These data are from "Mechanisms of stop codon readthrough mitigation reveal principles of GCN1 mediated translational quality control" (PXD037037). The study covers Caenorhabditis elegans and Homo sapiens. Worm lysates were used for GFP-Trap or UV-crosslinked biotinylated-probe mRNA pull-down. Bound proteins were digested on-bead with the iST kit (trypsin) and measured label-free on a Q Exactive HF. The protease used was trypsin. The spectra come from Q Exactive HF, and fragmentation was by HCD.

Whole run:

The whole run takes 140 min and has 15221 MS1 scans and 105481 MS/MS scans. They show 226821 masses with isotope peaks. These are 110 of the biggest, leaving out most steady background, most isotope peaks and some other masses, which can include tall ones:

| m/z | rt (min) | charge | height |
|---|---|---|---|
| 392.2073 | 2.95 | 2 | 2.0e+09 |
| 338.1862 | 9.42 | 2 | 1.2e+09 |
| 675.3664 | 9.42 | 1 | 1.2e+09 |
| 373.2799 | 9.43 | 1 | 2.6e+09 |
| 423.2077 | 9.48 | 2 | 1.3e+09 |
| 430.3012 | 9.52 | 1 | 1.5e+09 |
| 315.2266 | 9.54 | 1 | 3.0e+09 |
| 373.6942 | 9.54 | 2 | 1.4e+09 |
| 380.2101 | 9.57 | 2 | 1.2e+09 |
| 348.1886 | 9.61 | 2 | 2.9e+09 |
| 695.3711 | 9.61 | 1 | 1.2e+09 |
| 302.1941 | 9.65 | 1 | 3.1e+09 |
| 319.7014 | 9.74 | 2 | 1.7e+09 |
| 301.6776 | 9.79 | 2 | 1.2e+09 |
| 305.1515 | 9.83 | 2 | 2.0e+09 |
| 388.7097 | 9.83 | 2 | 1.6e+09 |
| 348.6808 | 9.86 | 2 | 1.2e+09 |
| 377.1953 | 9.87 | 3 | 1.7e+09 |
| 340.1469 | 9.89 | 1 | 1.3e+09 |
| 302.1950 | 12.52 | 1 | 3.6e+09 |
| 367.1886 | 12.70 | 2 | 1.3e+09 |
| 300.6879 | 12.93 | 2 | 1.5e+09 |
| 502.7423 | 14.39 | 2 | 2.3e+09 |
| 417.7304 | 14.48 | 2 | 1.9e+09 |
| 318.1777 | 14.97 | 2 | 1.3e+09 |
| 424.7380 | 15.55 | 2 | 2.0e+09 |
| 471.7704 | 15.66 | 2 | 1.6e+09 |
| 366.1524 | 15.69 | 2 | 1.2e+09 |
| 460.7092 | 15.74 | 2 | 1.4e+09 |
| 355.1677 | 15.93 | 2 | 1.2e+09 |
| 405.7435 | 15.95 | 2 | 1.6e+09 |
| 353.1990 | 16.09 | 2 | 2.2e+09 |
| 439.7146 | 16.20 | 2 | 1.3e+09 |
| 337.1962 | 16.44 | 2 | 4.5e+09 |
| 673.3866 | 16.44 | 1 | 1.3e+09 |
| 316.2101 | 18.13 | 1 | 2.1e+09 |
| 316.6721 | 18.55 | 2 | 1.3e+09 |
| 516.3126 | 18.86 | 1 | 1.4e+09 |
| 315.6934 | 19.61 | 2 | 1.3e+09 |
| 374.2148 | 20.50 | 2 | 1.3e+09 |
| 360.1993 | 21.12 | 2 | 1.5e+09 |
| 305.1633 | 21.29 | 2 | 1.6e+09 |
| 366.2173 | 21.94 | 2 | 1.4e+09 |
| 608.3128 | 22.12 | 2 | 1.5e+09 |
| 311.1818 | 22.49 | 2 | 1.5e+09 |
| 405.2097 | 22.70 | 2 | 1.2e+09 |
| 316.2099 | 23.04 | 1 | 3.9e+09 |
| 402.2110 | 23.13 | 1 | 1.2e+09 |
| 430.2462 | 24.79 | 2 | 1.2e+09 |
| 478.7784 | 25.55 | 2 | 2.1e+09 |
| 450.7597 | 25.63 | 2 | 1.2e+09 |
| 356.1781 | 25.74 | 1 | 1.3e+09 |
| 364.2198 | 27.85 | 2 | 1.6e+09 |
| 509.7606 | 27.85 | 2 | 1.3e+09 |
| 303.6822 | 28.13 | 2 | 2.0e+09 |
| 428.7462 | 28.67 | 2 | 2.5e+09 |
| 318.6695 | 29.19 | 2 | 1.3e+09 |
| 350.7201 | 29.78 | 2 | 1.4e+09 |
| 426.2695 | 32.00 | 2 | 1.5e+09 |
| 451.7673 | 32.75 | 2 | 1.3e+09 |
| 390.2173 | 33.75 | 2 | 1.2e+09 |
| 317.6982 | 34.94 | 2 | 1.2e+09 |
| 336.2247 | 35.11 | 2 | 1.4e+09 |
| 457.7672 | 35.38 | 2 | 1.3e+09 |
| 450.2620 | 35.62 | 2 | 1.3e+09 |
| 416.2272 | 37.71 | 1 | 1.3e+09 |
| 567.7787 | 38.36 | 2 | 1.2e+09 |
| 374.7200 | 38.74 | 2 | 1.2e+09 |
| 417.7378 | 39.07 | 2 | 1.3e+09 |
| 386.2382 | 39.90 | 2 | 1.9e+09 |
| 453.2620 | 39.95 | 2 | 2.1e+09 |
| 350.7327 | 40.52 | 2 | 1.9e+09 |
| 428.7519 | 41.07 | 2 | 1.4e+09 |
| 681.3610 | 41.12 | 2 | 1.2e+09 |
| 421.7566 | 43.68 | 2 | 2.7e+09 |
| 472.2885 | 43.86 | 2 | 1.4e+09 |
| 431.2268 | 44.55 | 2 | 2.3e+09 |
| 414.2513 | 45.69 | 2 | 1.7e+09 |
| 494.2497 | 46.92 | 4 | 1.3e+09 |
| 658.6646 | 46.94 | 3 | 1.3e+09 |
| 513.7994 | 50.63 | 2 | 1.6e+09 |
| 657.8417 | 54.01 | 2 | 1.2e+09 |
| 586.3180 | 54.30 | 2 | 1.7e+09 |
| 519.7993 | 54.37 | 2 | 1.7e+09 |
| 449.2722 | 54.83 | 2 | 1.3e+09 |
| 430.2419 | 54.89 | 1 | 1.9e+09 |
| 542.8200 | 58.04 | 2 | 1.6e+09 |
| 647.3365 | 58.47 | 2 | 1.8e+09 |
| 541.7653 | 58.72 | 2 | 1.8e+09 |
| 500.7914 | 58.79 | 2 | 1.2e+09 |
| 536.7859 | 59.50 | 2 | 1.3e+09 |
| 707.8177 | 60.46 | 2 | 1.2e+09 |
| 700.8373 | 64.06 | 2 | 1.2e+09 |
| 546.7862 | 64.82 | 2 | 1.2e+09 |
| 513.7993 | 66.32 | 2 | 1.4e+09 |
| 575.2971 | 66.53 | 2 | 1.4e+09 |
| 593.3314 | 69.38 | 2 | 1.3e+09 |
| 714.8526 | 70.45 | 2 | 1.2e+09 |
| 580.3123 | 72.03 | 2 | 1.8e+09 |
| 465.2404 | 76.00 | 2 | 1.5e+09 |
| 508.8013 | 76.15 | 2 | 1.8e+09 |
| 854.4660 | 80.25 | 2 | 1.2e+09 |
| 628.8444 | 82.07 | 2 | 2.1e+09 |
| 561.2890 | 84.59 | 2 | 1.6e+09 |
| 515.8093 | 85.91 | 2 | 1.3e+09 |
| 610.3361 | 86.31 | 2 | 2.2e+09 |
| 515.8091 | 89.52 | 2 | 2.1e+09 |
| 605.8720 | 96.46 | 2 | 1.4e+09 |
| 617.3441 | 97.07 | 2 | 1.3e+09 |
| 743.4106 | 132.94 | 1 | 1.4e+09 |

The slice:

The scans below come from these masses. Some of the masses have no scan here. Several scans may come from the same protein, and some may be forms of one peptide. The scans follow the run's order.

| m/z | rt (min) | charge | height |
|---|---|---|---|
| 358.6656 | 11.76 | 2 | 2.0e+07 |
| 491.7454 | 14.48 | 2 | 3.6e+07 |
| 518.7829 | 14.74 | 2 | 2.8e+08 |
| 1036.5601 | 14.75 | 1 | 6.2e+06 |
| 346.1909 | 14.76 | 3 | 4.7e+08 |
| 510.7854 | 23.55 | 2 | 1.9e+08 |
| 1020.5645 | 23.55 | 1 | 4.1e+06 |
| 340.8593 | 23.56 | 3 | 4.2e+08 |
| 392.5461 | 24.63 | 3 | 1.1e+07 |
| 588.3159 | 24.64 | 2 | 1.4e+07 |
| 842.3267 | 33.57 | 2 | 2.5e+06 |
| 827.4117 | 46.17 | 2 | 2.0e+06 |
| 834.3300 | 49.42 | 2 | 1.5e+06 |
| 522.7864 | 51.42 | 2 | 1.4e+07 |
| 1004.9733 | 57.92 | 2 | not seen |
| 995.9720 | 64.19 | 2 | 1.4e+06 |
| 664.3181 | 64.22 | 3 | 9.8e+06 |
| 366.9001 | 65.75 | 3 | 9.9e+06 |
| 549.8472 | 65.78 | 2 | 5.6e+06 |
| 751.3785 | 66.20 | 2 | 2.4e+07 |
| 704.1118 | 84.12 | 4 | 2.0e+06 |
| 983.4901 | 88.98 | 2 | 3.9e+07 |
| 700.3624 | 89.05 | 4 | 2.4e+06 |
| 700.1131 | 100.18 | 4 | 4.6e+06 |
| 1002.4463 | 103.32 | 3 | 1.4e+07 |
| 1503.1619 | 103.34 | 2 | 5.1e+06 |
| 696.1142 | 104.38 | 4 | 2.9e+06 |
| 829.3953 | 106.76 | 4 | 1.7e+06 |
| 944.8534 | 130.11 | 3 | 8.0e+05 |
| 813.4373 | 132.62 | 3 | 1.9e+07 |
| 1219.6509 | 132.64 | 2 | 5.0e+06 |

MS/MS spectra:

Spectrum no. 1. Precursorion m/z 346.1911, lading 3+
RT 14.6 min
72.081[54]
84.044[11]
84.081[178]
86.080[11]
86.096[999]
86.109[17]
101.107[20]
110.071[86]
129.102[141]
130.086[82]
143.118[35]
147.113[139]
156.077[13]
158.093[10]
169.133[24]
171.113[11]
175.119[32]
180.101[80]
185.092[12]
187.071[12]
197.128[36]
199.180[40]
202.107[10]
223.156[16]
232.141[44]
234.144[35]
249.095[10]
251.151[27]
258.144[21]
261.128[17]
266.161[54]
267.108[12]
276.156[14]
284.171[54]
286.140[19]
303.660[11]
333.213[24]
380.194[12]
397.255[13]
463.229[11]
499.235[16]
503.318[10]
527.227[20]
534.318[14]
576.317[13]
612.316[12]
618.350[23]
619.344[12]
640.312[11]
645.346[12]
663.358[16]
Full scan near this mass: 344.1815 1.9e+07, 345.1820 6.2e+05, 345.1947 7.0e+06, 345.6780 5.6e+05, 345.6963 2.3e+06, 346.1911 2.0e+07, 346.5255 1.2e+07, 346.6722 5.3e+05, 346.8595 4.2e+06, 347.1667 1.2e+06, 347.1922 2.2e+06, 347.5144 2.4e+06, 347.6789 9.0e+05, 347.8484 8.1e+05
Peptide call: ILM(ox)EHIHK (confidence 99%)
Identified fragments: 84.044 -> E-H2O immonium, 84.081 -> K-NH3 immonium, 86.096 -> L/I immonium, 101.107 -> K immonium, 110.071 -> H immonium, 129.102 -> y1-H2O, 130.086 -> y1-NH3, 147.113 -> y1, 199.180 -> a2, 223.156 -> int HI-CO, 251.151 -> int HI, 261.128 -> int LM(ox), 266.161 -> y2-H2O, 267.108 -> int EH, 284.171 -> y2, 380.194 -> int EHI, 397.255 -> y3, 527.227 -> int LM(ox)EH, 534.318 -> y4, 576.317 -> b5-CH4SO, 612.316 -> a5, 640.312 -> b5, 645.346 -> y5-H2O, 663.358 -> y5

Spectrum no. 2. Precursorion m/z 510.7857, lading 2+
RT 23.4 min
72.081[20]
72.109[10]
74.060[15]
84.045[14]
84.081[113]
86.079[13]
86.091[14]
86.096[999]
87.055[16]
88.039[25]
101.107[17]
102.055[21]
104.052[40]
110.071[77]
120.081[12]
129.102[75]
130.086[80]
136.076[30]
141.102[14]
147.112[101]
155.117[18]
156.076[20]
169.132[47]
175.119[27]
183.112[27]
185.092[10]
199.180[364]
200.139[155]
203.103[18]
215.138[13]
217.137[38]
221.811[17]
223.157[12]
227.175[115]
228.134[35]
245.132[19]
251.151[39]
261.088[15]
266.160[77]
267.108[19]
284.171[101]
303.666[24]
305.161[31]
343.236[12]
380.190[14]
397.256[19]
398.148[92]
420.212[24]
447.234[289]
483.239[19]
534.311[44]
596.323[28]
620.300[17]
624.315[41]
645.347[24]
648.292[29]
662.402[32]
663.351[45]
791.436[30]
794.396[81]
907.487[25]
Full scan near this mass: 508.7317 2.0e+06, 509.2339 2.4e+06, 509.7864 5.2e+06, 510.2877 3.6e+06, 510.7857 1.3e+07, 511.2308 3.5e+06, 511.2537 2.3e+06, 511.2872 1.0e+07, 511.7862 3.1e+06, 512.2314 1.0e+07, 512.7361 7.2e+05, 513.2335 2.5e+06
Against scan 1, the neutral mass is about 15.99 Da lighter. Shared peaks include scan 1's y1, y2, y3, y4 and y5. Moved by the same mass: scan 1's b5 to 624.315.
Peptide call: ILMEHIHK (confidence 99%)
Identified fragments: 84.045 -> E-H2O immonium, 84.081 -> K-NH3 immonium, 86.096 -> L/I immonium, 101.107 -> K immonium, 102.055 -> E immonium, 104.052 -> M immonium, 110.071 -> H immonium, 129.102 -> y1-H2O, 130.086 -> y1-NH3, 147.112 -> y1, 199.180 -> a2, 217.137 -> int LM-CO, 227.175 -> b2, 245.132 -> int LM, 251.151 -> int HI, 261.088 -> int ME, 266.160 -> y2-H2O, 267.108 -> int EH, 284.171 -> y2, 380.190 -> int EHI, 397.256 -> y3, 398.148 -> int MEH, 534.311 -> y4, 596.323 -> a5, 624.315 -> b5, 645.347 -> y5-H2O, 663.351 -> y5, 794.396 -> y6, 907.487 -> y7

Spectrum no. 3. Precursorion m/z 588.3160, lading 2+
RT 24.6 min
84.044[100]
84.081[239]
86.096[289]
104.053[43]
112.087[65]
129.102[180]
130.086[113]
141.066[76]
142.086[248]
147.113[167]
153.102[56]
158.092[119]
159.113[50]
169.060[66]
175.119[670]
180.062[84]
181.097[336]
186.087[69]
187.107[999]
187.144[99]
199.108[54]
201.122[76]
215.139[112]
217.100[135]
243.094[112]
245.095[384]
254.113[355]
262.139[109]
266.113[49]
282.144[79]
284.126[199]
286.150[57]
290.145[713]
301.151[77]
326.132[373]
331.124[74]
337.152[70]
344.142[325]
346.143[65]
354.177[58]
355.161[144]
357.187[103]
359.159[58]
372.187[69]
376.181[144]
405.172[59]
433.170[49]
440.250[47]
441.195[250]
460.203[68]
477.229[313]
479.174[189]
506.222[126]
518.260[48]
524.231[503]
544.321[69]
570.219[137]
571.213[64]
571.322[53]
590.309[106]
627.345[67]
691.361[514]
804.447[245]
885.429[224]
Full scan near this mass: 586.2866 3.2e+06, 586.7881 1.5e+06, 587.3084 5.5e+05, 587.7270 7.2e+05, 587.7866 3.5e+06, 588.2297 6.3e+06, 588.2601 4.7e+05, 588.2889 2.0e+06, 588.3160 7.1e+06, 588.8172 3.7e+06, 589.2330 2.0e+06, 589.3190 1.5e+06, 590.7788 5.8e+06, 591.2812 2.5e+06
Peptide call: ENKITITNDK (confidence 99%)
Identified fragments: 84.044 -> E-H2O immonium, 84.081 -> K-NH3 immonium, 86.096 -> L/I immonium, 129.102 -> y1-H2O, 130.086 -> y1-NH3, 147.113 -> y1, 262.139 -> y2, 331.124 -> int TND, 354.177 -> b3-H2O, 355.161 -> b3-NH3, 359.159 -> y3-NH3, 372.187 -> b3, 376.181 -> y3, 460.203 -> y4-NH3, 477.229 -> y4, 590.309 -> y5, 691.361 -> y6, 804.447 -> y7

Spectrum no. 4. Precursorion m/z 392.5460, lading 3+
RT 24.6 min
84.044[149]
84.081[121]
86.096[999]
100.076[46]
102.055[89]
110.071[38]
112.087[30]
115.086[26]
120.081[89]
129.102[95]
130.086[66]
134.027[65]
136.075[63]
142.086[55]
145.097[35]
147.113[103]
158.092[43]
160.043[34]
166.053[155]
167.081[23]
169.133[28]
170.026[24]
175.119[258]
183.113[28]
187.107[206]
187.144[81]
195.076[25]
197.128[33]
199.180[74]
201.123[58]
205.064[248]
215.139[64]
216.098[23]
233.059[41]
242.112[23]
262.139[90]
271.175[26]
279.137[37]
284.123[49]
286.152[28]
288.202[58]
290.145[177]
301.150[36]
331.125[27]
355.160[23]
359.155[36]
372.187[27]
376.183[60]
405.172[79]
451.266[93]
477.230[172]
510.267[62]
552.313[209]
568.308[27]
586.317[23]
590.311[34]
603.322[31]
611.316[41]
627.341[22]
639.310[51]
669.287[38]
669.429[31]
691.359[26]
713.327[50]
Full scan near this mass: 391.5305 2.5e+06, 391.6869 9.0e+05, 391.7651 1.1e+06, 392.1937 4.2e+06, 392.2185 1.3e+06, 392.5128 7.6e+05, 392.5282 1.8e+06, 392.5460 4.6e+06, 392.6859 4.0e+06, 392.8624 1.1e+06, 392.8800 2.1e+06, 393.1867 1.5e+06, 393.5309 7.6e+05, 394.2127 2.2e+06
Same neutral mass as scan 3, at another charge and at about the same time. Shared peaks include that scan's b3, y1, y2, y3, y4, y5 and y6.
Peptide call: ENKITITNDK (confidence 99%)
Identified fragments: 84.044 -> E-H2O immonium, 84.081 -> K-NH3 immonium, 86.096 -> L/I immonium, 102.055 -> a1, 129.102 -> y1-H2O, 130.086 -> y1-NH3, 147.113 -> y1, 216.098 -> a2, 262.139 -> y2, 331.125 -> int TND, 355.160 -> b3-NH3, 359.155 -> y3-NH3, 372.187 -> b3, 376.183 -> y3, 477.230 -> y4, 568.308 -> b5-H2O, 586.317 -> b5, 590.311 -> y5, 691.359 -> y6

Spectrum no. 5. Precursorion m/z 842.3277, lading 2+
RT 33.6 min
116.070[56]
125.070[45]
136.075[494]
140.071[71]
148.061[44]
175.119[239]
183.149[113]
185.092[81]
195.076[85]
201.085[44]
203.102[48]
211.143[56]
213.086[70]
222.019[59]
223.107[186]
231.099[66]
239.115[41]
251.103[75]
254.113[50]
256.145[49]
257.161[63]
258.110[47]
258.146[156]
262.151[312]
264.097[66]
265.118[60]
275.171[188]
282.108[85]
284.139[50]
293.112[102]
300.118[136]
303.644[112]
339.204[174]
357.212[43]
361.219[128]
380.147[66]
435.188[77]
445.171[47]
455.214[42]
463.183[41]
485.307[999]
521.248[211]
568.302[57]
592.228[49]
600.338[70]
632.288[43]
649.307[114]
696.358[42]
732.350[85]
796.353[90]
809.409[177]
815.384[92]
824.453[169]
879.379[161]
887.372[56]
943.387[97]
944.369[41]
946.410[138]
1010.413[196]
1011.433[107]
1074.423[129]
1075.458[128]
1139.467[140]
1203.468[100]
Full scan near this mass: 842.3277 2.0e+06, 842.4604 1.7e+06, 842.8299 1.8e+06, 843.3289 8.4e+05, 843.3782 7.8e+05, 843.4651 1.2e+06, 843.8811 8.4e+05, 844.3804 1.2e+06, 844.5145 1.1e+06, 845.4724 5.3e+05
Peptide call: ETSYEMM(ox)M(ox)QC(cam)VSR (confidence 90%) / ETSYEM(ox)MM(ox)QC(cam)VSR (confidence 5%)
Identified fragments under the best match: 136.075 -> Y immonium, 175.119 -> y1, 203.102 -> a2, 213.086 -> b2-H2O, 231.099 -> b2, 262.151 -> y2, 300.118 -> b3-H2O, 361.219 -> y3, 380.147 -> int SYE, 463.183 -> b4-H2O, 521.248 -> y4, 592.228 -> b5-H2O, 632.288 -> y5-NH3, 649.307 -> y5, 732.350 -> y6-CH4SO, 796.353 -> y6, 879.379 -> y7-CH4SO, 943.387 -> y7, 1074.423 -> y8, 1139.467 -> y9-CH4SO, 1203.468 -> y9

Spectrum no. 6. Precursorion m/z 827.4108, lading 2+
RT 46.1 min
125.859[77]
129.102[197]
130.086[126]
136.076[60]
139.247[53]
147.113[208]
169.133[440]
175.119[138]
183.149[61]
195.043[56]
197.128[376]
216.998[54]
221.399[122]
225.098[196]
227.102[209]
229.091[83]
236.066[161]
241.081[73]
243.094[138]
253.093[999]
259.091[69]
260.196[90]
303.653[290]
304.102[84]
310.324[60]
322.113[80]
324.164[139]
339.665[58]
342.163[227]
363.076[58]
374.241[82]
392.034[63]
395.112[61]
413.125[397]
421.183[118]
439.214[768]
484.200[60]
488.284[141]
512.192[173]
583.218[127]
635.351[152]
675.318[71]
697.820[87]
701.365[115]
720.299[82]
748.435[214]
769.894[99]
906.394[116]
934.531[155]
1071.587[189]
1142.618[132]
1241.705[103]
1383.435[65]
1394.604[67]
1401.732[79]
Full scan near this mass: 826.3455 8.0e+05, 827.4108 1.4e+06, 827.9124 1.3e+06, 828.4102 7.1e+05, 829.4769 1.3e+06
Peptide call: DHC(cam)VAHK(cm)LFNNLK (confidence 75%) / other (confidence 25%)
Identified fragments: 129.102 -> y1-H2O, 130.086 -> y1-NH3, 147.113 -> y1, 225.098 -> a2, 229.091 -> int NN, 253.093 -> b2, 260.196 -> y2, 324.164 -> int HK(cm), 374.241 -> y3, 395.112 -> b3-H2O, 413.125 -> b3, 484.200 -> a4, 488.284 -> y4, 512.192 -> b4, 583.218 -> b5, 635.351 -> y5, 697.820 -> b11²⁺, 701.365 -> y11²⁺, 720.299 -> b6, 748.435 -> y6, 769.894 -> y12²⁺, 906.394 -> b7, 934.531 -> y7, 1071.587 -> y8, 1142.618 -> y9, 1241.705 -> y10, 1394.604 -> b11, 1401.732 -> y11

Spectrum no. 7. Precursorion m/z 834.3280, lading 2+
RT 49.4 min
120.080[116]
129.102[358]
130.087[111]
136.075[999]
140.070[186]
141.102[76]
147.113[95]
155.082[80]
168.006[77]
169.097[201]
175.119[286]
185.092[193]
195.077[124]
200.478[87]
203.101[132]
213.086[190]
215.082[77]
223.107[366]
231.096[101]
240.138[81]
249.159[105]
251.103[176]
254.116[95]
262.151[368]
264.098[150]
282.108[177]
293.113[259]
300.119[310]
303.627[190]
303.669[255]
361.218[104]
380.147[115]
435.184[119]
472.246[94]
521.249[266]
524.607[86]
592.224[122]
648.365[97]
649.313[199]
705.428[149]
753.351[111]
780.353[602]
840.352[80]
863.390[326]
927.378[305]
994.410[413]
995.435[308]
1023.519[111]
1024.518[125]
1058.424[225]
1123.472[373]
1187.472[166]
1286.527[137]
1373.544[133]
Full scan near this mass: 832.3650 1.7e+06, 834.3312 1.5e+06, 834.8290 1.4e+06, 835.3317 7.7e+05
Relative to scan 5, this peptide measures about 16.00 Da lighter. The peaks in common include that scan's b2, y1, y2, y3, y4 and y5. Shifted by that mass: that scan's y6 to 780.353, y7 to 927.378, y8 to 1058.424, y9 to 1187.472.
Peptide call: ETSYEMM(ox)MQC(cam)VSR (confidence 95%)
Identified fragments: 136.075 -> Y immonium, 175.119 -> y1, 203.101 -> a2, 213.086 -> b2-H2O, 223.107 -> int SY-CO, 231.096 -> b2, 251.103 -> int SY, 262.151 -> y2, 293.113 -> int YE, 300.119 -> b3-H2O, 361.218 -> y3, 380.147 -> int SYE, 521.249 -> y4, 592.224 -> b5-H2O, 649.313 -> y5, 780.353 -> y6, 863.390 -> y7-CH4SO, 927.378 -> y7, 1058.424 -> y8, 1123.472 -> y9-CH4SO, 1187.472 -> y9, 1286.527 -> y10-CH4SO

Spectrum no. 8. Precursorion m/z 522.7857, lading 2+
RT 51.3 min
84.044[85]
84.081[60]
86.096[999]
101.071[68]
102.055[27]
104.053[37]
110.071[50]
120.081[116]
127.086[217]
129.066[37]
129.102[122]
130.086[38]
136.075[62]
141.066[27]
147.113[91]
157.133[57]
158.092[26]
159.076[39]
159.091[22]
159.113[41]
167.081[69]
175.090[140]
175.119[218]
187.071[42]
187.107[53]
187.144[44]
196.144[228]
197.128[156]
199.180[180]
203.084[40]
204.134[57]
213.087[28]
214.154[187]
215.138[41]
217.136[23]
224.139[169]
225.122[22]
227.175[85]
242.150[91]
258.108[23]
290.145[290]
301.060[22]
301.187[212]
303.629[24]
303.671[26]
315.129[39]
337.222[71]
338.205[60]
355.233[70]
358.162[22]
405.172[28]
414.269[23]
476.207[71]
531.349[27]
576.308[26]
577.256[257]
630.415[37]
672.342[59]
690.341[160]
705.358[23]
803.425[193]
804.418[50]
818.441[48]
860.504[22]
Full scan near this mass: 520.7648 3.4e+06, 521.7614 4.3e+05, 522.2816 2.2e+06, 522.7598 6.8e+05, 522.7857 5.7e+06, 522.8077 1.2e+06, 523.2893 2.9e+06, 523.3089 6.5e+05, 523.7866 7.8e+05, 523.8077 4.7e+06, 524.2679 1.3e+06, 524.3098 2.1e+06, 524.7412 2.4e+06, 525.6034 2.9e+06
Peptide call: QLLLTADDR (confidence 99%)
Identified fragments: 84.044 -> Q-NH3 immonium, 86.096 -> L/I immonium, 101.071 -> a1, 158.092 -> y1-NH3, 159.076 -> int AD-CO, 175.119 -> y1, 187.071 -> int AD, 187.144 -> int LT-CO, 197.128 -> int LT-H2O, 199.180 -> int LL-CO, 214.154 -> a2, 215.138 -> int LT, 224.139 -> b2-H2O, 225.122 -> b2-NH3, 227.175 -> int LL, 242.150 -> b2, 290.145 -> y2, 337.222 -> b3-H2O, 338.205 -> b3-NH3, 355.233 -> b3, 405.172 -> y3, 476.207 -> y4, 577.256 -> y5, 690.341 -> y6, 803.425 -> y7

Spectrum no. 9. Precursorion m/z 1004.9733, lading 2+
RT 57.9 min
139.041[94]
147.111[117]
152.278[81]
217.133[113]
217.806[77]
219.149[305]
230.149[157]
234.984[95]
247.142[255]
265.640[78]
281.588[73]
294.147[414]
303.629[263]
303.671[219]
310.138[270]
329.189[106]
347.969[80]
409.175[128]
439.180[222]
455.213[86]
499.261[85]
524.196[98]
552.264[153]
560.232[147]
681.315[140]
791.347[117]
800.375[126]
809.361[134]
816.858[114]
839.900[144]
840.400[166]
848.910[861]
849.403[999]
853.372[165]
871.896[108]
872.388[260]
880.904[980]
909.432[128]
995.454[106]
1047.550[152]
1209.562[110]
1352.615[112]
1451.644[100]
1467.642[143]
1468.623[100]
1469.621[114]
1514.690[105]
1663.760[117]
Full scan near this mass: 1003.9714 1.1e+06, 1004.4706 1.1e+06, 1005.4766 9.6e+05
Peptide call: VFPPDEIEQVSNKDDM(ox)K picked at isotope +2 (confidence 99%)
Identified fragments: 147.111 -> y1, 219.149 -> a2, 230.149 -> y2-CH4SO, 247.142 -> b2, 294.147 -> y2, 310.138 -> int PPD, 409.175 -> y3, 439.180 -> int PPDE, 455.213 -> int PDEI, 524.196 -> y4, 552.264 -> int PPDEI, 853.372 -> y7, 871.896 -> y15-H2O²⁺, 872.388 -> y15-NH3²⁺, 880.904 -> y15²⁺, 909.432 -> b8-H2O, 995.454 -> precursor-NH3²⁺, 1209.562 -> y10, 1451.644 -> y12, 1663.760 -> y14

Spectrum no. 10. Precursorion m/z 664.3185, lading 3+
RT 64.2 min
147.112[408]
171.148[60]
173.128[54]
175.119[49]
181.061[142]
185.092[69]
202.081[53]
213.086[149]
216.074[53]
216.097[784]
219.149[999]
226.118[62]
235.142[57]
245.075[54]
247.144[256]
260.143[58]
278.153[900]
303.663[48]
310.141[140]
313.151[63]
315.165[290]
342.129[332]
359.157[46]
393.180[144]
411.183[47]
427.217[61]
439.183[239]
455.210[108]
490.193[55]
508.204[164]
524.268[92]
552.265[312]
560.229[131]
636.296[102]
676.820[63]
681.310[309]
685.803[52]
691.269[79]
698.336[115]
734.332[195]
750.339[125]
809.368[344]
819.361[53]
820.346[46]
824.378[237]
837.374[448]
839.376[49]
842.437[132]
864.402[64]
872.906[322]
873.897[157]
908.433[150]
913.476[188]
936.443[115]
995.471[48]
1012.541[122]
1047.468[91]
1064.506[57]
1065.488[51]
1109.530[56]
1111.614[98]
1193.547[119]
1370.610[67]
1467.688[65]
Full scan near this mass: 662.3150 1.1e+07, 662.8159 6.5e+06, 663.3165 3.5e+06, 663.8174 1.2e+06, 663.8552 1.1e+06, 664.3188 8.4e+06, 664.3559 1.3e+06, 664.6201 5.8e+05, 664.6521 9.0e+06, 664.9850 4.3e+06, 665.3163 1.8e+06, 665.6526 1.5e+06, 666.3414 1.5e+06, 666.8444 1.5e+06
Peptide call: VFPPDEIEQVSNKDDMK (confidence 99%)
Identified fragments: 147.112 -> y1, 185.092 -> int PD-CO, 202.081 -> int SN, 213.086 -> int PD, 219.149 -> a2, 245.075 -> int DE, 247.144 -> b2, 260.143 -> y2-H2O, 278.153 -> y2, 310.141 -> y5-NH3²⁺, 315.165 -> int QVS, 342.129 -> int PDE, 359.157 -> int KDD, 393.180 -> y3, 439.183 -> int PPDE, 455.210 -> int PDEI, 490.193 -> y4-H2O, 508.204 -> y4, 552.265 -> int PPDEI, 636.296 -> y5, 681.310 -> int PPDEIE, 750.339 -> y6, 819.361 -> y7-H2O, 820.346 -> y7-NH3, 824.378 -> y14²⁺, 837.374 -> y7, 864.402 -> y15-NH3²⁺, 872.906 -> y15²⁺, 936.443 -> y8, 1047.468 -> y9-NH3, 1064.506 -> y9, 1193.547 -> y10

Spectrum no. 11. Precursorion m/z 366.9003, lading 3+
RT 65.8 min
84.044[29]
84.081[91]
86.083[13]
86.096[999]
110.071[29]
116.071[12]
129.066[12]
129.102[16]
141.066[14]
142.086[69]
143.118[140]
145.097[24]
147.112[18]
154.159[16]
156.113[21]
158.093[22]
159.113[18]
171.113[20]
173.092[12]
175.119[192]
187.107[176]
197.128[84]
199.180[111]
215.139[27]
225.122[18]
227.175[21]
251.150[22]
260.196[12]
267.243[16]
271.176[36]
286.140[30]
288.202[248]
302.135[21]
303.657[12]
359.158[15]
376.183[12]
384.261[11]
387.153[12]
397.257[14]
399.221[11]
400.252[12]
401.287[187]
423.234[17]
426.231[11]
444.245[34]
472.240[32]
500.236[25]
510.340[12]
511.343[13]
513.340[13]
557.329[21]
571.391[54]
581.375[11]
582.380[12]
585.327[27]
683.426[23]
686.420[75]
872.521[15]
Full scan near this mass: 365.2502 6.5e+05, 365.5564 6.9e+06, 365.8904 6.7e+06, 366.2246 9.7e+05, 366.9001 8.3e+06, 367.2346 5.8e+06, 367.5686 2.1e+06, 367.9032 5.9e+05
Peptide call: LIK(cm)DGLIIR (confidence 75%) / other (confidence 25%)
Identified fragments: 86.096 -> L/I immonium, 143.118 -> int GL-CO, 158.093 -> y1-NH3, 171.113 -> int GL, 175.119 -> y1, 199.180 -> a2, 227.175 -> b2, 271.176 -> y2-NH3, 286.140 -> int DGL, 288.202 -> y2, 302.135 -> int K(cm)D, 359.158 -> int K(cm)DG, 384.261 -> y3-NH3, 399.221 -> int DGLI, 401.287 -> y3, 472.240 -> int IK(cm)DG, 557.329 -> a5, 571.391 -> y5, 585.327 -> b5, 686.420 -> y6, 872.521 -> y7

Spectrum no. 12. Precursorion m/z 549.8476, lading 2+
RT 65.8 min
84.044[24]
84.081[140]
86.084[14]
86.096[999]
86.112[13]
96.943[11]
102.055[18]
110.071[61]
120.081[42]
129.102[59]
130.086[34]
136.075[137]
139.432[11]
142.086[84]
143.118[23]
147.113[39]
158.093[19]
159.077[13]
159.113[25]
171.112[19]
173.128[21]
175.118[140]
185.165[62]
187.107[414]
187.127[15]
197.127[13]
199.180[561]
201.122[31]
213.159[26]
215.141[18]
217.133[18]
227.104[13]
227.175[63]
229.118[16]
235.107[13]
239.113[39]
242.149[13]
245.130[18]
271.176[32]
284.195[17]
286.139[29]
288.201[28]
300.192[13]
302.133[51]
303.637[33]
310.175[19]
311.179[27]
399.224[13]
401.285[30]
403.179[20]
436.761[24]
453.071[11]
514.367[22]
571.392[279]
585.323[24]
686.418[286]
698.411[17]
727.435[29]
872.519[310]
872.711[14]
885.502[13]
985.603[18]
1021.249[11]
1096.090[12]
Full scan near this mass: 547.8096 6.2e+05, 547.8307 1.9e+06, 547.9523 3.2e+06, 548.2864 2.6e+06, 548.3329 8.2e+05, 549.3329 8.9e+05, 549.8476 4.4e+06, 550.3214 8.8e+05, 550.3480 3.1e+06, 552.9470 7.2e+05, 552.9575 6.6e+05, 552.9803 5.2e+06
Peptide call: LIK(cm)DGLIIR (confidence 75%) / other (confidence 25%)
Identified fragments: 86.096 -> L/I immonium, 143.118 -> int GL-CO, 158.093 -> y1-NH3, 171.112 -> int GL, 175.118 -> y1, 199.180 -> a2, 227.175 -> b2, 271.176 -> y2-NH3, 284.195 -> int GLI, 286.139 -> int DGL, 288.201 -> y2, 300.192 -> int IK(cm), 302.133 -> int K(cm)D, 399.224 -> int DGLI, 401.285 -> y3, 436.761 -> y7²⁺, 514.367 -> y4, 571.392 -> y5, 585.323 -> b5, 686.418 -> y6, 698.411 -> b6, 872.519 -> y7, 985.603 -> y8

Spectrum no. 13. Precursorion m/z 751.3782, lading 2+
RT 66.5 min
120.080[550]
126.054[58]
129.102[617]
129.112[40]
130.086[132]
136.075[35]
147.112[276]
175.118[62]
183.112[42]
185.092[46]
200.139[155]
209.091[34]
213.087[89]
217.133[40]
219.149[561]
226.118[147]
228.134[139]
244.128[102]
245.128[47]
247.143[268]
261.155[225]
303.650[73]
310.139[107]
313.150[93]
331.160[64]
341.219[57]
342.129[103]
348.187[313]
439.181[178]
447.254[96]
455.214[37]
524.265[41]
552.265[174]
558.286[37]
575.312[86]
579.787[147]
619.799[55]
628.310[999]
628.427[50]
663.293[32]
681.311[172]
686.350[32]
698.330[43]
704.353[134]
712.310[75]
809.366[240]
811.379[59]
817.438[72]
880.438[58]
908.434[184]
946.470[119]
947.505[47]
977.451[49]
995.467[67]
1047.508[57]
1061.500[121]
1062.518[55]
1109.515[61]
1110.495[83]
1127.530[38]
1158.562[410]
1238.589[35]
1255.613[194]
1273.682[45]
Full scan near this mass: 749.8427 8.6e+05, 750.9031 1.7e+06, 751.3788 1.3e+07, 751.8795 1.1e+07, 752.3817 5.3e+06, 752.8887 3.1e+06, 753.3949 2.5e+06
Compared with scan 10, this peptide measures about 489.19 Da lighter. The peaks in common include scan 10's b2 and y1. Shifted by that mass: scan 10's y6 to 261.155 (y2 here), y7 to 348.187 (y3 here), y8 to 447.254 (y4 here), y9 to 575.312 (y5 here), y10 to 704.353 (y6 here).
Peptide call: VFPPDEIEQVSNK (confidence 99%)
Identified fragments: 120.080 -> F immonium, 129.102 -> y1-H2O, 130.086 -> y1-NH3, 147.112 -> y1, 185.092 -> int PD-CO, 200.139 -> int QV-CO, 213.087 -> int PD, 217.133 -> int FP-CO, 219.149 -> a2, 228.134 -> int QV, 244.128 -> y2-NH3, 245.128 -> int FP, 247.143 -> b2, 261.155 -> y2, 310.139 -> int PPD, 331.160 -> y3-NH3, 342.129 -> int PDE, 348.187 -> y3, 439.181 -> int PPDE, 447.254 -> y4, 455.214 -> int PDEI, 552.265 -> int PPDEI, 558.286 -> y5-NH3, 575.312 -> y5, 579.787 -> y10²⁺, 619.799 -> y11-NH3²⁺, 628.310 -> y11²⁺, 681.311 -> int PPDEIE, 686.350 -> y6-H2O, 704.353 -> y6, 712.310 -> int PDEIEQ, 817.438 -> y7, 1061.500 -> y9, 1158.562 -> y10, 1238.589 -> y11-NH3, 1255.613 -> y11

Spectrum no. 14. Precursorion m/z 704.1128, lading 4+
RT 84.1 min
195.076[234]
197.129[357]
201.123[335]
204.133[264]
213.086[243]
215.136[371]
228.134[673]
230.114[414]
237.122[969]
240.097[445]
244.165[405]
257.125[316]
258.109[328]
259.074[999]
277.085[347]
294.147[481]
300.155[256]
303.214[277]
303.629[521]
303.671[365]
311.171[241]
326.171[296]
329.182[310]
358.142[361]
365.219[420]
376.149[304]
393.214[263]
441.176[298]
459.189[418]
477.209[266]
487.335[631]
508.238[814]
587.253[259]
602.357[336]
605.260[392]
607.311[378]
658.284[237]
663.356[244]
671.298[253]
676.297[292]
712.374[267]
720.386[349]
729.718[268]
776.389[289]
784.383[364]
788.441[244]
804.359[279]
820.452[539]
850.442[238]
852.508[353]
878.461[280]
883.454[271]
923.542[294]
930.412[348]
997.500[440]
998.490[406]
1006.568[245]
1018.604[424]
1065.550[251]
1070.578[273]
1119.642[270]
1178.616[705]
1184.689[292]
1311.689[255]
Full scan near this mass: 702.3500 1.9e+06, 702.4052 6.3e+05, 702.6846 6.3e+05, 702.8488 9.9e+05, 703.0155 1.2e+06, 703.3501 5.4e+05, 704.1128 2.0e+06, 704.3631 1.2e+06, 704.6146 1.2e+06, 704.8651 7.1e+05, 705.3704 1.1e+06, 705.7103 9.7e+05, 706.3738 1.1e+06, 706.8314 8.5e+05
Peptide call: EM(ox)VTQAQQEITVQQLM(ox)AHLDAIRK (confidence 99%)
Identified fragments: 213.086 -> b2-CH4SO, 259.074 -> b2-H2O, 277.085 -> b2, 300.155 -> int LDA, 303.214 -> y2, 311.171 -> int VTQ-H2O, 329.182 -> int VTQ, 358.142 -> b3-H2O, 459.189 -> b4-H2O, 487.335 -> y4, 587.253 -> b5-H2O, 602.357 -> y5, 605.260 -> b5, 658.284 -> b6-H2O, 676.297 -> b6, 720.386 -> y12²⁺, 804.359 -> b7, 820.452 -> y14²⁺, 852.508 -> y7, 923.542 -> y8, 1070.578 -> y9

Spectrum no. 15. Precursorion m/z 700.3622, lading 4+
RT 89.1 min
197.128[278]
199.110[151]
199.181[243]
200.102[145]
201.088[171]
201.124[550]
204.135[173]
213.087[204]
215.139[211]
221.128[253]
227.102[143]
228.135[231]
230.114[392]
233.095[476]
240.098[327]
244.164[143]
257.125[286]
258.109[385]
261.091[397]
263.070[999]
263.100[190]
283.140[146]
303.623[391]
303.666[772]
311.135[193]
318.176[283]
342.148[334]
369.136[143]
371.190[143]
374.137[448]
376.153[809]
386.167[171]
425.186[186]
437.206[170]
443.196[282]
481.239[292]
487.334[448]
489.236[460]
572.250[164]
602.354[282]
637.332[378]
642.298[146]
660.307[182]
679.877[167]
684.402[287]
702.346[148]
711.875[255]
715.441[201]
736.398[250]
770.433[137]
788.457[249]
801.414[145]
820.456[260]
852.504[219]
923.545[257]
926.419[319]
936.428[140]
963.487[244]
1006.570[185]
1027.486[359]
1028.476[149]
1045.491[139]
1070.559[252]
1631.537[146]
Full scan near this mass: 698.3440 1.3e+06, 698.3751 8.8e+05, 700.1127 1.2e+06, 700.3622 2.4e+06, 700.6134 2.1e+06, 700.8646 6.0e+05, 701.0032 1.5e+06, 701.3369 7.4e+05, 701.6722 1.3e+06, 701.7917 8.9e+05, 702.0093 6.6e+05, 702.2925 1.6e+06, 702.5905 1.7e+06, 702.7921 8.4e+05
Peptide call: EMVTQAQQEITVQQLM(ox)AHLDAIRK picked at isotope +1 (confidence 85%) / other (confidence 15%)
Identified fragments: 233.095 -> a2, 261.091 -> b2, 342.148 -> b3-H2O, 371.190 -> int QEI, 386.167 -> int QQE, 443.196 -> b4-H2O, 487.334 -> y4, 572.250 -> b5-NH3, 602.354 -> y5, 642.298 -> b6-H2O, 660.307 -> b6, 711.875 -> y12-NH3²⁺, 715.441 -> y6, 820.456 -> y14²⁺, 852.504 -> y7, 923.545 -> y8, 1070.559 -> y9

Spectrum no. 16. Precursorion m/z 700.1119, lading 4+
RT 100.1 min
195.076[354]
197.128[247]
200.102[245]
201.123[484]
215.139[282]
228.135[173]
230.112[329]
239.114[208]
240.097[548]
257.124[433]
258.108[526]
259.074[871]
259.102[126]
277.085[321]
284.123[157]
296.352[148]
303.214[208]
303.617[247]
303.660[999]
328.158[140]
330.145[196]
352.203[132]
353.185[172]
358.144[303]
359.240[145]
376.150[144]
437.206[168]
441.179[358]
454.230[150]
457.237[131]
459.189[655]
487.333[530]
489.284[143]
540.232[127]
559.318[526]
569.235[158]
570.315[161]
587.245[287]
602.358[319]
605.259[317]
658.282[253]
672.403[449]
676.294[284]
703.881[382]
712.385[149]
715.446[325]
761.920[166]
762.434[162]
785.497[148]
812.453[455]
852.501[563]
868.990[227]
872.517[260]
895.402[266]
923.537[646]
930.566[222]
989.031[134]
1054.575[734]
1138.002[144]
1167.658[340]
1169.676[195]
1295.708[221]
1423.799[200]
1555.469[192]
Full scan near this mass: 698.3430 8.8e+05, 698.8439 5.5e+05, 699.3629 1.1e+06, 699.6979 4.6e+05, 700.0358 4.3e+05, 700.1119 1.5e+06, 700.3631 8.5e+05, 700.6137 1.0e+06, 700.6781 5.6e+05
Against scan 14, this peptide measures about 16.00 Da lighter. Recurring here: that scan's b2, b5, b6, y2, y4, y5, y7 and y8. Moved by the same mass, divided by the ion's charge: scan 14's y9 to 1054.575, y12²⁺ to 712.385, y14²⁺ to 812.453.
Peptide call: EM(ox)VTQAQQEITVQQLMAHLDAIRK (confidence 99%)
Identified fragments: 197.128 -> int IT-H2O, 200.102 -> int QA, 201.123 -> int VT, 215.139 -> int IT, 228.135 -> int VQ, 230.112 -> int TQ, 240.097 -> int QE-H2O, 257.124 -> int QQ, 258.108 -> int QE, 259.074 -> b2-H2O, 277.085 -> b2, 303.214 -> y2, 328.158 -> int QAQ, 352.203 -> y9³⁺, 358.144 -> b3-H2O, 376.150 -> b3, 457.237 -> int TVQQ, 459.189 -> b4-H2O, 487.333 -> y4, 587.245 -> b5-H2O, 602.358 -> y5, 605.259 -> b5, 658.282 -> b6-H2O, 676.294 -> b6, 703.881 -> y12-NH3²⁺, 712.385 -> y12²⁺, 715.446 -> y6, 761.920 -> y13²⁺, 812.453 -> y14²⁺, 852.501 -> y7, 868.990 -> y15²⁺, 923.537 -> y8, 989.031 -> y17-NH3²⁺, 1054.575 -> y9, 1167.658 -> y10, 1295.708 -> y11, 1423.799 -> y12

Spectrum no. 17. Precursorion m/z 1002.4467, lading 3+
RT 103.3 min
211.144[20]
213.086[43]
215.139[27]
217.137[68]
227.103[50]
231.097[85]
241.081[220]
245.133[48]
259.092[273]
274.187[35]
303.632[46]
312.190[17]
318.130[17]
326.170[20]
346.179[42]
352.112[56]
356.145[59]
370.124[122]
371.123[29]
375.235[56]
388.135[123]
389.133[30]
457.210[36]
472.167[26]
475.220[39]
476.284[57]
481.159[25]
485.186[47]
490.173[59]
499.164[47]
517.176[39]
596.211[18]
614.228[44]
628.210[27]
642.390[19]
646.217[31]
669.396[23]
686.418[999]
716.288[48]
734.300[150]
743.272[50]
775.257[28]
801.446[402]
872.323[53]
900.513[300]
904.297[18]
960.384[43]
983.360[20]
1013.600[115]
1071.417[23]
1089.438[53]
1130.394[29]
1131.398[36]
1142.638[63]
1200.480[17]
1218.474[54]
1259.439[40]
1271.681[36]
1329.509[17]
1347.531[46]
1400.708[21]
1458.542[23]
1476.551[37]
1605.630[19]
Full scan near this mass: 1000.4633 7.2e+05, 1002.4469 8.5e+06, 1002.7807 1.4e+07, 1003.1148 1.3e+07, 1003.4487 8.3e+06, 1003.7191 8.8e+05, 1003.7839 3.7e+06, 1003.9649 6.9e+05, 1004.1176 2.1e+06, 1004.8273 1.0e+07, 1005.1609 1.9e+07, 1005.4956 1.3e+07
Peptide call: MLTESGDPEEEEEEEEELVDPLTTVR (confidence 99%)
Identified fragments: 211.144 -> int PL, 213.086 -> int DP, 215.139 -> int LT, 217.137 -> a2, 227.103 -> int PE, 231.097 -> int TE, 241.081 -> int EE-H2O, 245.133 -> b2, 259.092 -> int EE, 274.187 -> y2, 312.190 -> int PLT, 318.130 -> int TES, 326.170 -> int DPL, 346.179 -> b3, 356.145 -> int PEE, 370.124 -> int EEE-H2O, 375.235 -> y3, 388.135 -> int EEE, 457.210 -> b4-H2O, 475.220 -> b4, 476.284 -> y4, 485.186 -> int PEEE, 517.176 -> int EEEE, 614.228 -> int PEEEE, 669.396 -> y6-NH3, 686.418 -> y6, 716.288 -> b7-H2O, 734.300 -> b7, 743.272 -> int PEEEEE, 801.446 -> y7, 900.513 -> y8, 960.384 -> b9, 1013.600 -> y9, 1071.417 -> b10-H2O, 1089.438 -> b10, 1142.638 -> y10, 1200.480 -> b11-H2O, 1218.474 -> b11, 1271.681 -> y11, 1329.509 -> b12-H2O, 1347.531 -> b12, 1400.708 -> y12, 1458.542 -> b13-H2O, 1476.551 -> b13, 1605.630 -> b14

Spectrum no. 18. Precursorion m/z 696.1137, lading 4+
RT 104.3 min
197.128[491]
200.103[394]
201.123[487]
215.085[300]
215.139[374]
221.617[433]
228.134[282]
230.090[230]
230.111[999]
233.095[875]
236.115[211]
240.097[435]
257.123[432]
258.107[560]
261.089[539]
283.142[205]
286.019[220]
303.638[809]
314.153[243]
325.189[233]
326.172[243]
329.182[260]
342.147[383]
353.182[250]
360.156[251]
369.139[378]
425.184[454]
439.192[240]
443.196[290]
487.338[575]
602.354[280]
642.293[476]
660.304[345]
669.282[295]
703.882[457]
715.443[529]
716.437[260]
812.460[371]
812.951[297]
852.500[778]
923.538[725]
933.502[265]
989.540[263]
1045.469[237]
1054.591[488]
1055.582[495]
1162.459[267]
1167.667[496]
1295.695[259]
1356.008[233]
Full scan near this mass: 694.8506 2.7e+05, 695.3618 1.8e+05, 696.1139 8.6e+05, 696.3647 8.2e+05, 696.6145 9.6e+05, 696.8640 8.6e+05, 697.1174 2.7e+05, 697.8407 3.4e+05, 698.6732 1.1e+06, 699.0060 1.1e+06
Against scan 16, the neutral mass is about 15.99 Da lighter. Shared peaks include scan 16's y4, y5, y6, y7, y8, y9, y10 and y14²⁺. Shifted by that mass: scan 16's b2 to 261.089, b3 to 360.156, b6 to 660.304.
Peptide call: EMVTQAQQEITVQQLMAHLDAIRK (confidence 99%)
Identified fragments: 197.128 -> int IT-H2O, 200.103 -> int QA, 201.123 -> int VT, 215.139 -> int IT, 228.134 -> int VQ, 230.111 -> int TQ, 233.095 -> a2, 240.097 -> int QE-H2O, 257.123 -> int QQ, 258.107 -> int QE, 261.089 -> b2, 329.182 -> int VTQ, 342.147 -> b3-H2O, 360.156 -> b3, 443.196 -> b4-H2O, 487.338 -> y4, 602.354 -> y5, 642.293 -> b6-H2O, 660.304 -> b6, 703.882 -> y12-NH3²⁺, 715.443 -> y6, 812.460 -> y14²⁺, 852.500 -> y7, 923.538 -> y8, 933.502 -> y16²⁺, 1045.469 -> b9, 1054.591 -> y9, 1167.667 -> y10

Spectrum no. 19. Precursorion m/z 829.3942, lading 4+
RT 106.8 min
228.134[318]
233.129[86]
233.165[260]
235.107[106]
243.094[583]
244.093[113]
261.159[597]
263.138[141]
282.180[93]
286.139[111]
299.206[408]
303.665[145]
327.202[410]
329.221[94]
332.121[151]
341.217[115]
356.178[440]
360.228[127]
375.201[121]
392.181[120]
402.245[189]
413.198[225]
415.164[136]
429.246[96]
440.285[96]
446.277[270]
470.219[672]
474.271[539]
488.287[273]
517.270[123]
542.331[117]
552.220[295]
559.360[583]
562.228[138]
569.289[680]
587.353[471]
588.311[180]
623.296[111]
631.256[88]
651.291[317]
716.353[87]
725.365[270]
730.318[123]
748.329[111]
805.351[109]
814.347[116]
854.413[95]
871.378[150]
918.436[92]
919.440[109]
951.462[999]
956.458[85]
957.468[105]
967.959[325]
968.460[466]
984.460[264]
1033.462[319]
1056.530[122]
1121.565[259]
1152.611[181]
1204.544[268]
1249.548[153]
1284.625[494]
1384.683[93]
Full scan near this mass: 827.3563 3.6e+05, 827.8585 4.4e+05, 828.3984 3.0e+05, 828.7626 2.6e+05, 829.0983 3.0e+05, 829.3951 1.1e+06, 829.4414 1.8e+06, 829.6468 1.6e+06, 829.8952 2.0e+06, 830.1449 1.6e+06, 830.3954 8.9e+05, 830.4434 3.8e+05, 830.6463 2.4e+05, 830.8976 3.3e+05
Peptide call: PYGPM(ox)SVGLDFSLPGMEHVYGIPEHADNLR (confidence 98%)
Identified fragments: 233.129 -> a2, 286.139 -> int GLD, 402.245 -> y3, 415.164 -> int PGME, 517.270 -> y4, 552.220 -> int PGMEH, 562.228 -> b5, 588.311 -> y5, 631.256 -> b6-H2O, 651.291 -> int PGMEHV, 725.365 -> y6, 730.318 -> b7-H2O, 748.329 -> b7, 805.351 -> b8, 854.413 -> y7, 918.436 -> b9, 919.440 -> y16²⁺, 951.462 -> y8, 967.959 -> y17²⁺, 968.460 -> y17²⁺ M+1, 1033.462 -> b10, 1121.565 -> y10, 1249.548 -> b12-H2O, 1284.625 -> y11

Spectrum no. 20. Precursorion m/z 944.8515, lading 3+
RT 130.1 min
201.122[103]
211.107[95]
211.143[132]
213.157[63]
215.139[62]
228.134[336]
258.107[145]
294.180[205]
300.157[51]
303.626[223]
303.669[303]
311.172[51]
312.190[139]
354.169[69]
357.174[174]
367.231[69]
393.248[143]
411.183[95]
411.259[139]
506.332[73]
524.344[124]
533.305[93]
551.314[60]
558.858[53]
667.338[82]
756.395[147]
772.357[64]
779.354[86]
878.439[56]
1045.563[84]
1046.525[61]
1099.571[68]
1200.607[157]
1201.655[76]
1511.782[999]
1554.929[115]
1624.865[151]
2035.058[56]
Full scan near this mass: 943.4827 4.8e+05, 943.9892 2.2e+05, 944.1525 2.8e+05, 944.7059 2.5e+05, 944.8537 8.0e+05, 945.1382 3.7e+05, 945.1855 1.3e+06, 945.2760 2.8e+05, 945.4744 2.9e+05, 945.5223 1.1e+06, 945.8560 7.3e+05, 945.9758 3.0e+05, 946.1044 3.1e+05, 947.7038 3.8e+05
Peptide call: unidentified

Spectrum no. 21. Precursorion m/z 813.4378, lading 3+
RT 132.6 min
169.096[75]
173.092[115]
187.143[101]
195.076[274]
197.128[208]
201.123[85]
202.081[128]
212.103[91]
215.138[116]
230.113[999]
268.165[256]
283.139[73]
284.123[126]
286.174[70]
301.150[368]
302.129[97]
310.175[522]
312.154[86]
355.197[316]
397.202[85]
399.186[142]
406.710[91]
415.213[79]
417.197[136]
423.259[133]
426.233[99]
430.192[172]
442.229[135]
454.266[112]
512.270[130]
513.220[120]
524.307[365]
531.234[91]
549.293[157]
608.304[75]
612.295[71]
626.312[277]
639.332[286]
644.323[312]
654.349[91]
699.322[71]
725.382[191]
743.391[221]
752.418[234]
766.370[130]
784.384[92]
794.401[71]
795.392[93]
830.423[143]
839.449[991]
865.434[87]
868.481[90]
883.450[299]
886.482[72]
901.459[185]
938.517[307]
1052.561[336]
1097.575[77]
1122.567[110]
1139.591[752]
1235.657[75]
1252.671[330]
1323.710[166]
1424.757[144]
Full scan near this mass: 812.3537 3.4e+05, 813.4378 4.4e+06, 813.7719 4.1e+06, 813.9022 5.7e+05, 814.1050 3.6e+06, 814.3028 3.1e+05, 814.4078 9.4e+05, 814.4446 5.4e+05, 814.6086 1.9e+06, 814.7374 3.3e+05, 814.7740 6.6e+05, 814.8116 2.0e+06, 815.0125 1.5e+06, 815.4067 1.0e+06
Peptide call: TQAETIVSALTALSNVSLDTIYK (confidence 99%)
Identified fragments: 173.092 -> int TA, 187.143 -> int TI-CO, 197.128 -> int TI-H2O, 201.123 -> int LS, 202.081 -> int SN, 212.103 -> b2-H2O, 215.138 -> int TI, 230.113 -> b2, 268.165 -> int ALT-H2O, 283.139 -> b3-H2O, 284.123 -> b3-NH3, 286.174 -> int ALT, 301.150 -> b3, 310.175 -> y2, 417.197 -> int SLDT, 423.259 -> y3, 430.192 -> b4, 524.307 -> y4, 531.234 -> b5, 626.312 -> b6-H2O, 639.332 -> y5, 644.323 -> b6, 725.382 -> b7-H2O, 743.391 -> b7, 752.418 -> y6, 830.423 -> b8, 839.449 -> y7, 883.450 -> b9-H2O, 901.459 -> b9, 938.517 -> y8, 1052.561 -> y9, 1097.575 -> b11-H2O, 1122.567 -> y10-NH3, 1139.591 -> y10, 1235.657 -> y11-NH3, 1252.671 -> y11, 1323.710 -> y12, 1424.757 -> y13

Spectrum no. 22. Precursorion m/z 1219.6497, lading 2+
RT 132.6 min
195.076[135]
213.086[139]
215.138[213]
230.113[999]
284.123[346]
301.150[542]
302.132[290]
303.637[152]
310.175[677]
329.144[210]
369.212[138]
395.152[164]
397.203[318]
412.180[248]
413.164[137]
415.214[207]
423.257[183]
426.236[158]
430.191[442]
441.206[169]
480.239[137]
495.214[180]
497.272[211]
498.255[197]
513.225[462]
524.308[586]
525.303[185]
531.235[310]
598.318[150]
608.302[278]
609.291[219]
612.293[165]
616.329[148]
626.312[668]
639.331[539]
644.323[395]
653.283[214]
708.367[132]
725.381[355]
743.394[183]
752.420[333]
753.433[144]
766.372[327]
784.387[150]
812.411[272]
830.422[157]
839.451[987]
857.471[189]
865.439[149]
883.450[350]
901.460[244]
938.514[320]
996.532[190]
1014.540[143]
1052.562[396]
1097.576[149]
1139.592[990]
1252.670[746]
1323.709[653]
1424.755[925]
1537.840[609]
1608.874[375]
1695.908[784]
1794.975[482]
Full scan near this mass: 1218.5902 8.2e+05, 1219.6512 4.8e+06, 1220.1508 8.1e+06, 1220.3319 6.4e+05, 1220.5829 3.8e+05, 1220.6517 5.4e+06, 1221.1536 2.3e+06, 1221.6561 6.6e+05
The same neutral mass as scan 21, in a different charge state and at about the same time. Shared peaks include scan 21's y6, y7, y8, y9, y10, y11, y12 and y13.
Peptide call: TQAETIVSALTALSNVSLDTIYK (confidence 99%)
Identified fragments: 213.086 -> b2-NH3, 215.138 -> int TI, 230.113 -> b2, 284.123 -> b3-NH3, 301.150 -> b3, 302.132 -> int AET, 310.175 -> y2, 329.144 -> int QAE, 412.180 -> b4-H2O, 413.164 -> b4-NH3, 415.214 -> int AETI, 423.257 -> y3, 430.191 -> b4, 513.225 -> b5-H2O, 524.308 -> y4, 531.235 -> b5, 616.329 -> a6, 626.312 -> b6-H2O, 639.331 -> y5, 644.323 -> b6, 725.381 -> b7-H2O, 743.394 -> b7, 752.420 -> y6, 812.411 -> b8-H2O, 830.422 -> b8, 839.451 -> y7, 883.450 -> b9-H2O, 901.460 -> b9, 938.514 -> y8, 996.532 -> b10-H2O, 1014.540 -> b10, 1052.562 -> y9, 1097.576 -> b11-H2O, 1139.592 -> y10, 1252.670 -> y11, 1323.709 -> y12, 1424.755 -> y13, 1537.840 -> y14, 1608.874 -> y15, 1695.908 -> y16, 1794.975 -> y17

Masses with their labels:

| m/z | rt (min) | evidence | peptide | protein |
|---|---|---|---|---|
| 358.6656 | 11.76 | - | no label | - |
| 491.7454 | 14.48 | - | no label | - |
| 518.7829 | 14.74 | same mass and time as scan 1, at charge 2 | ILM(ox)EHIHK | RPL19 |
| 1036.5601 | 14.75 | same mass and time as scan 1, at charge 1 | ILM(ox)EHIHK | RPL19 |
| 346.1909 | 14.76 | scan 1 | ILM(ox)EHIHK | RPL19 |
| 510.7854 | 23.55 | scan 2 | ILMEHIHK | RPL19 |
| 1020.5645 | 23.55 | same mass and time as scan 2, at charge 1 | ILMEHIHK | RPL19 |
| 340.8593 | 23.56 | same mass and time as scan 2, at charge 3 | ILMEHIHK | RPL19 |
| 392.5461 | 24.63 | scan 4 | ENKITITNDK | HSPA8 (or a close relative) |
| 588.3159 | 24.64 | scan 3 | ENKITITNDK | HSPA8 (or a close relative) |
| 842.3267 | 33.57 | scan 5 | ETSYEMM(ox)M(ox)QC(cam)VSR (site uncertain) | MTCH1 |
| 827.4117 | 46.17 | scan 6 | DHC(cam)VAHK(cm)LFNNLK (uncertain) | UQCRH (or a close relative), if the peptide is right |
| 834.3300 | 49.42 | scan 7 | ETSYEMM(ox)MQC(cam)VSR | MTCH1 |
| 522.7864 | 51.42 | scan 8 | QLLLTADDR | ALDOA |
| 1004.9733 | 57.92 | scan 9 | VFPPDEIEQVSNKDDM(ox)K picked at isotope +2 | MTCH1 |
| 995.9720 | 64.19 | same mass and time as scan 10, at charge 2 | VFPPDEIEQVSNKDDMK | MTCH1 |
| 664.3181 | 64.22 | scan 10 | VFPPDEIEQVSNKDDMK | MTCH1 |
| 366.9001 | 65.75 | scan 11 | LIK(cm)DGLIIR (uncertain) | RPL19, if the peptide is right |
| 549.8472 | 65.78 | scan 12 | LIK(cm)DGLIIR (uncertain) | RPL19, if the peptide is right |
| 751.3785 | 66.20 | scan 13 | VFPPDEIEQVSNK | MTCH1 |
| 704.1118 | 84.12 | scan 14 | EM(ox)VTQAQQEITVQQLM(ox)AHLDAIRK | CCDC90B |
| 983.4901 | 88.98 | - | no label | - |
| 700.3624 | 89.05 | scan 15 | EMVTQAQQEITVQQLM(ox)AHLDAIRK picked at isotope +1 | CCDC90B |
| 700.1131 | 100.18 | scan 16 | EM(ox)VTQAQQEITVQQLMAHLDAIRK | CCDC90B |
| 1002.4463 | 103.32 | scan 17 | MLTESGDPEEEEEEEEELVDPLTTVR | UQCRH (or a close relative) |
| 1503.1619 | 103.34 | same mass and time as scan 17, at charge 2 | MLTESGDPEEEEEEEEELVDPLTTVR | UQCRH (or a close relative) |
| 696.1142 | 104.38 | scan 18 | EMVTQAQQEITVQQLMAHLDAIRK | CCDC90B |
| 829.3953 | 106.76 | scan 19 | PYGPM(ox)SVGLDFSLPGMEHVYGIPEHADNLR | GANAB |
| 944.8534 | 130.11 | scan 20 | no label | - |
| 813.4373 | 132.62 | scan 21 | TQAETIVSALTALSNVSLDTIYK | CCDC90B |
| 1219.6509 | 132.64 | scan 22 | TQAETIVSALTALSNVSLDTIYK | CCDC90B |

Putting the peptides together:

- Scans 5, 7, 9, 10 and 13: 3 peptides of Mitochondrial carrier homolog 1 (MTCH1, Q9NZJ7, Homo sapiens). These scans cover residues 172-188 and 197-209 of its 389 residues.
- Scans 14, 15, 16, 18, 21 and 22: 2 peptides of Coiled-coil domain-containing protein 90B, mitochondrial (CCDC90B, Q9GZT6, Homo sapiens). These scans cover residues 78-124 of its 254 residues.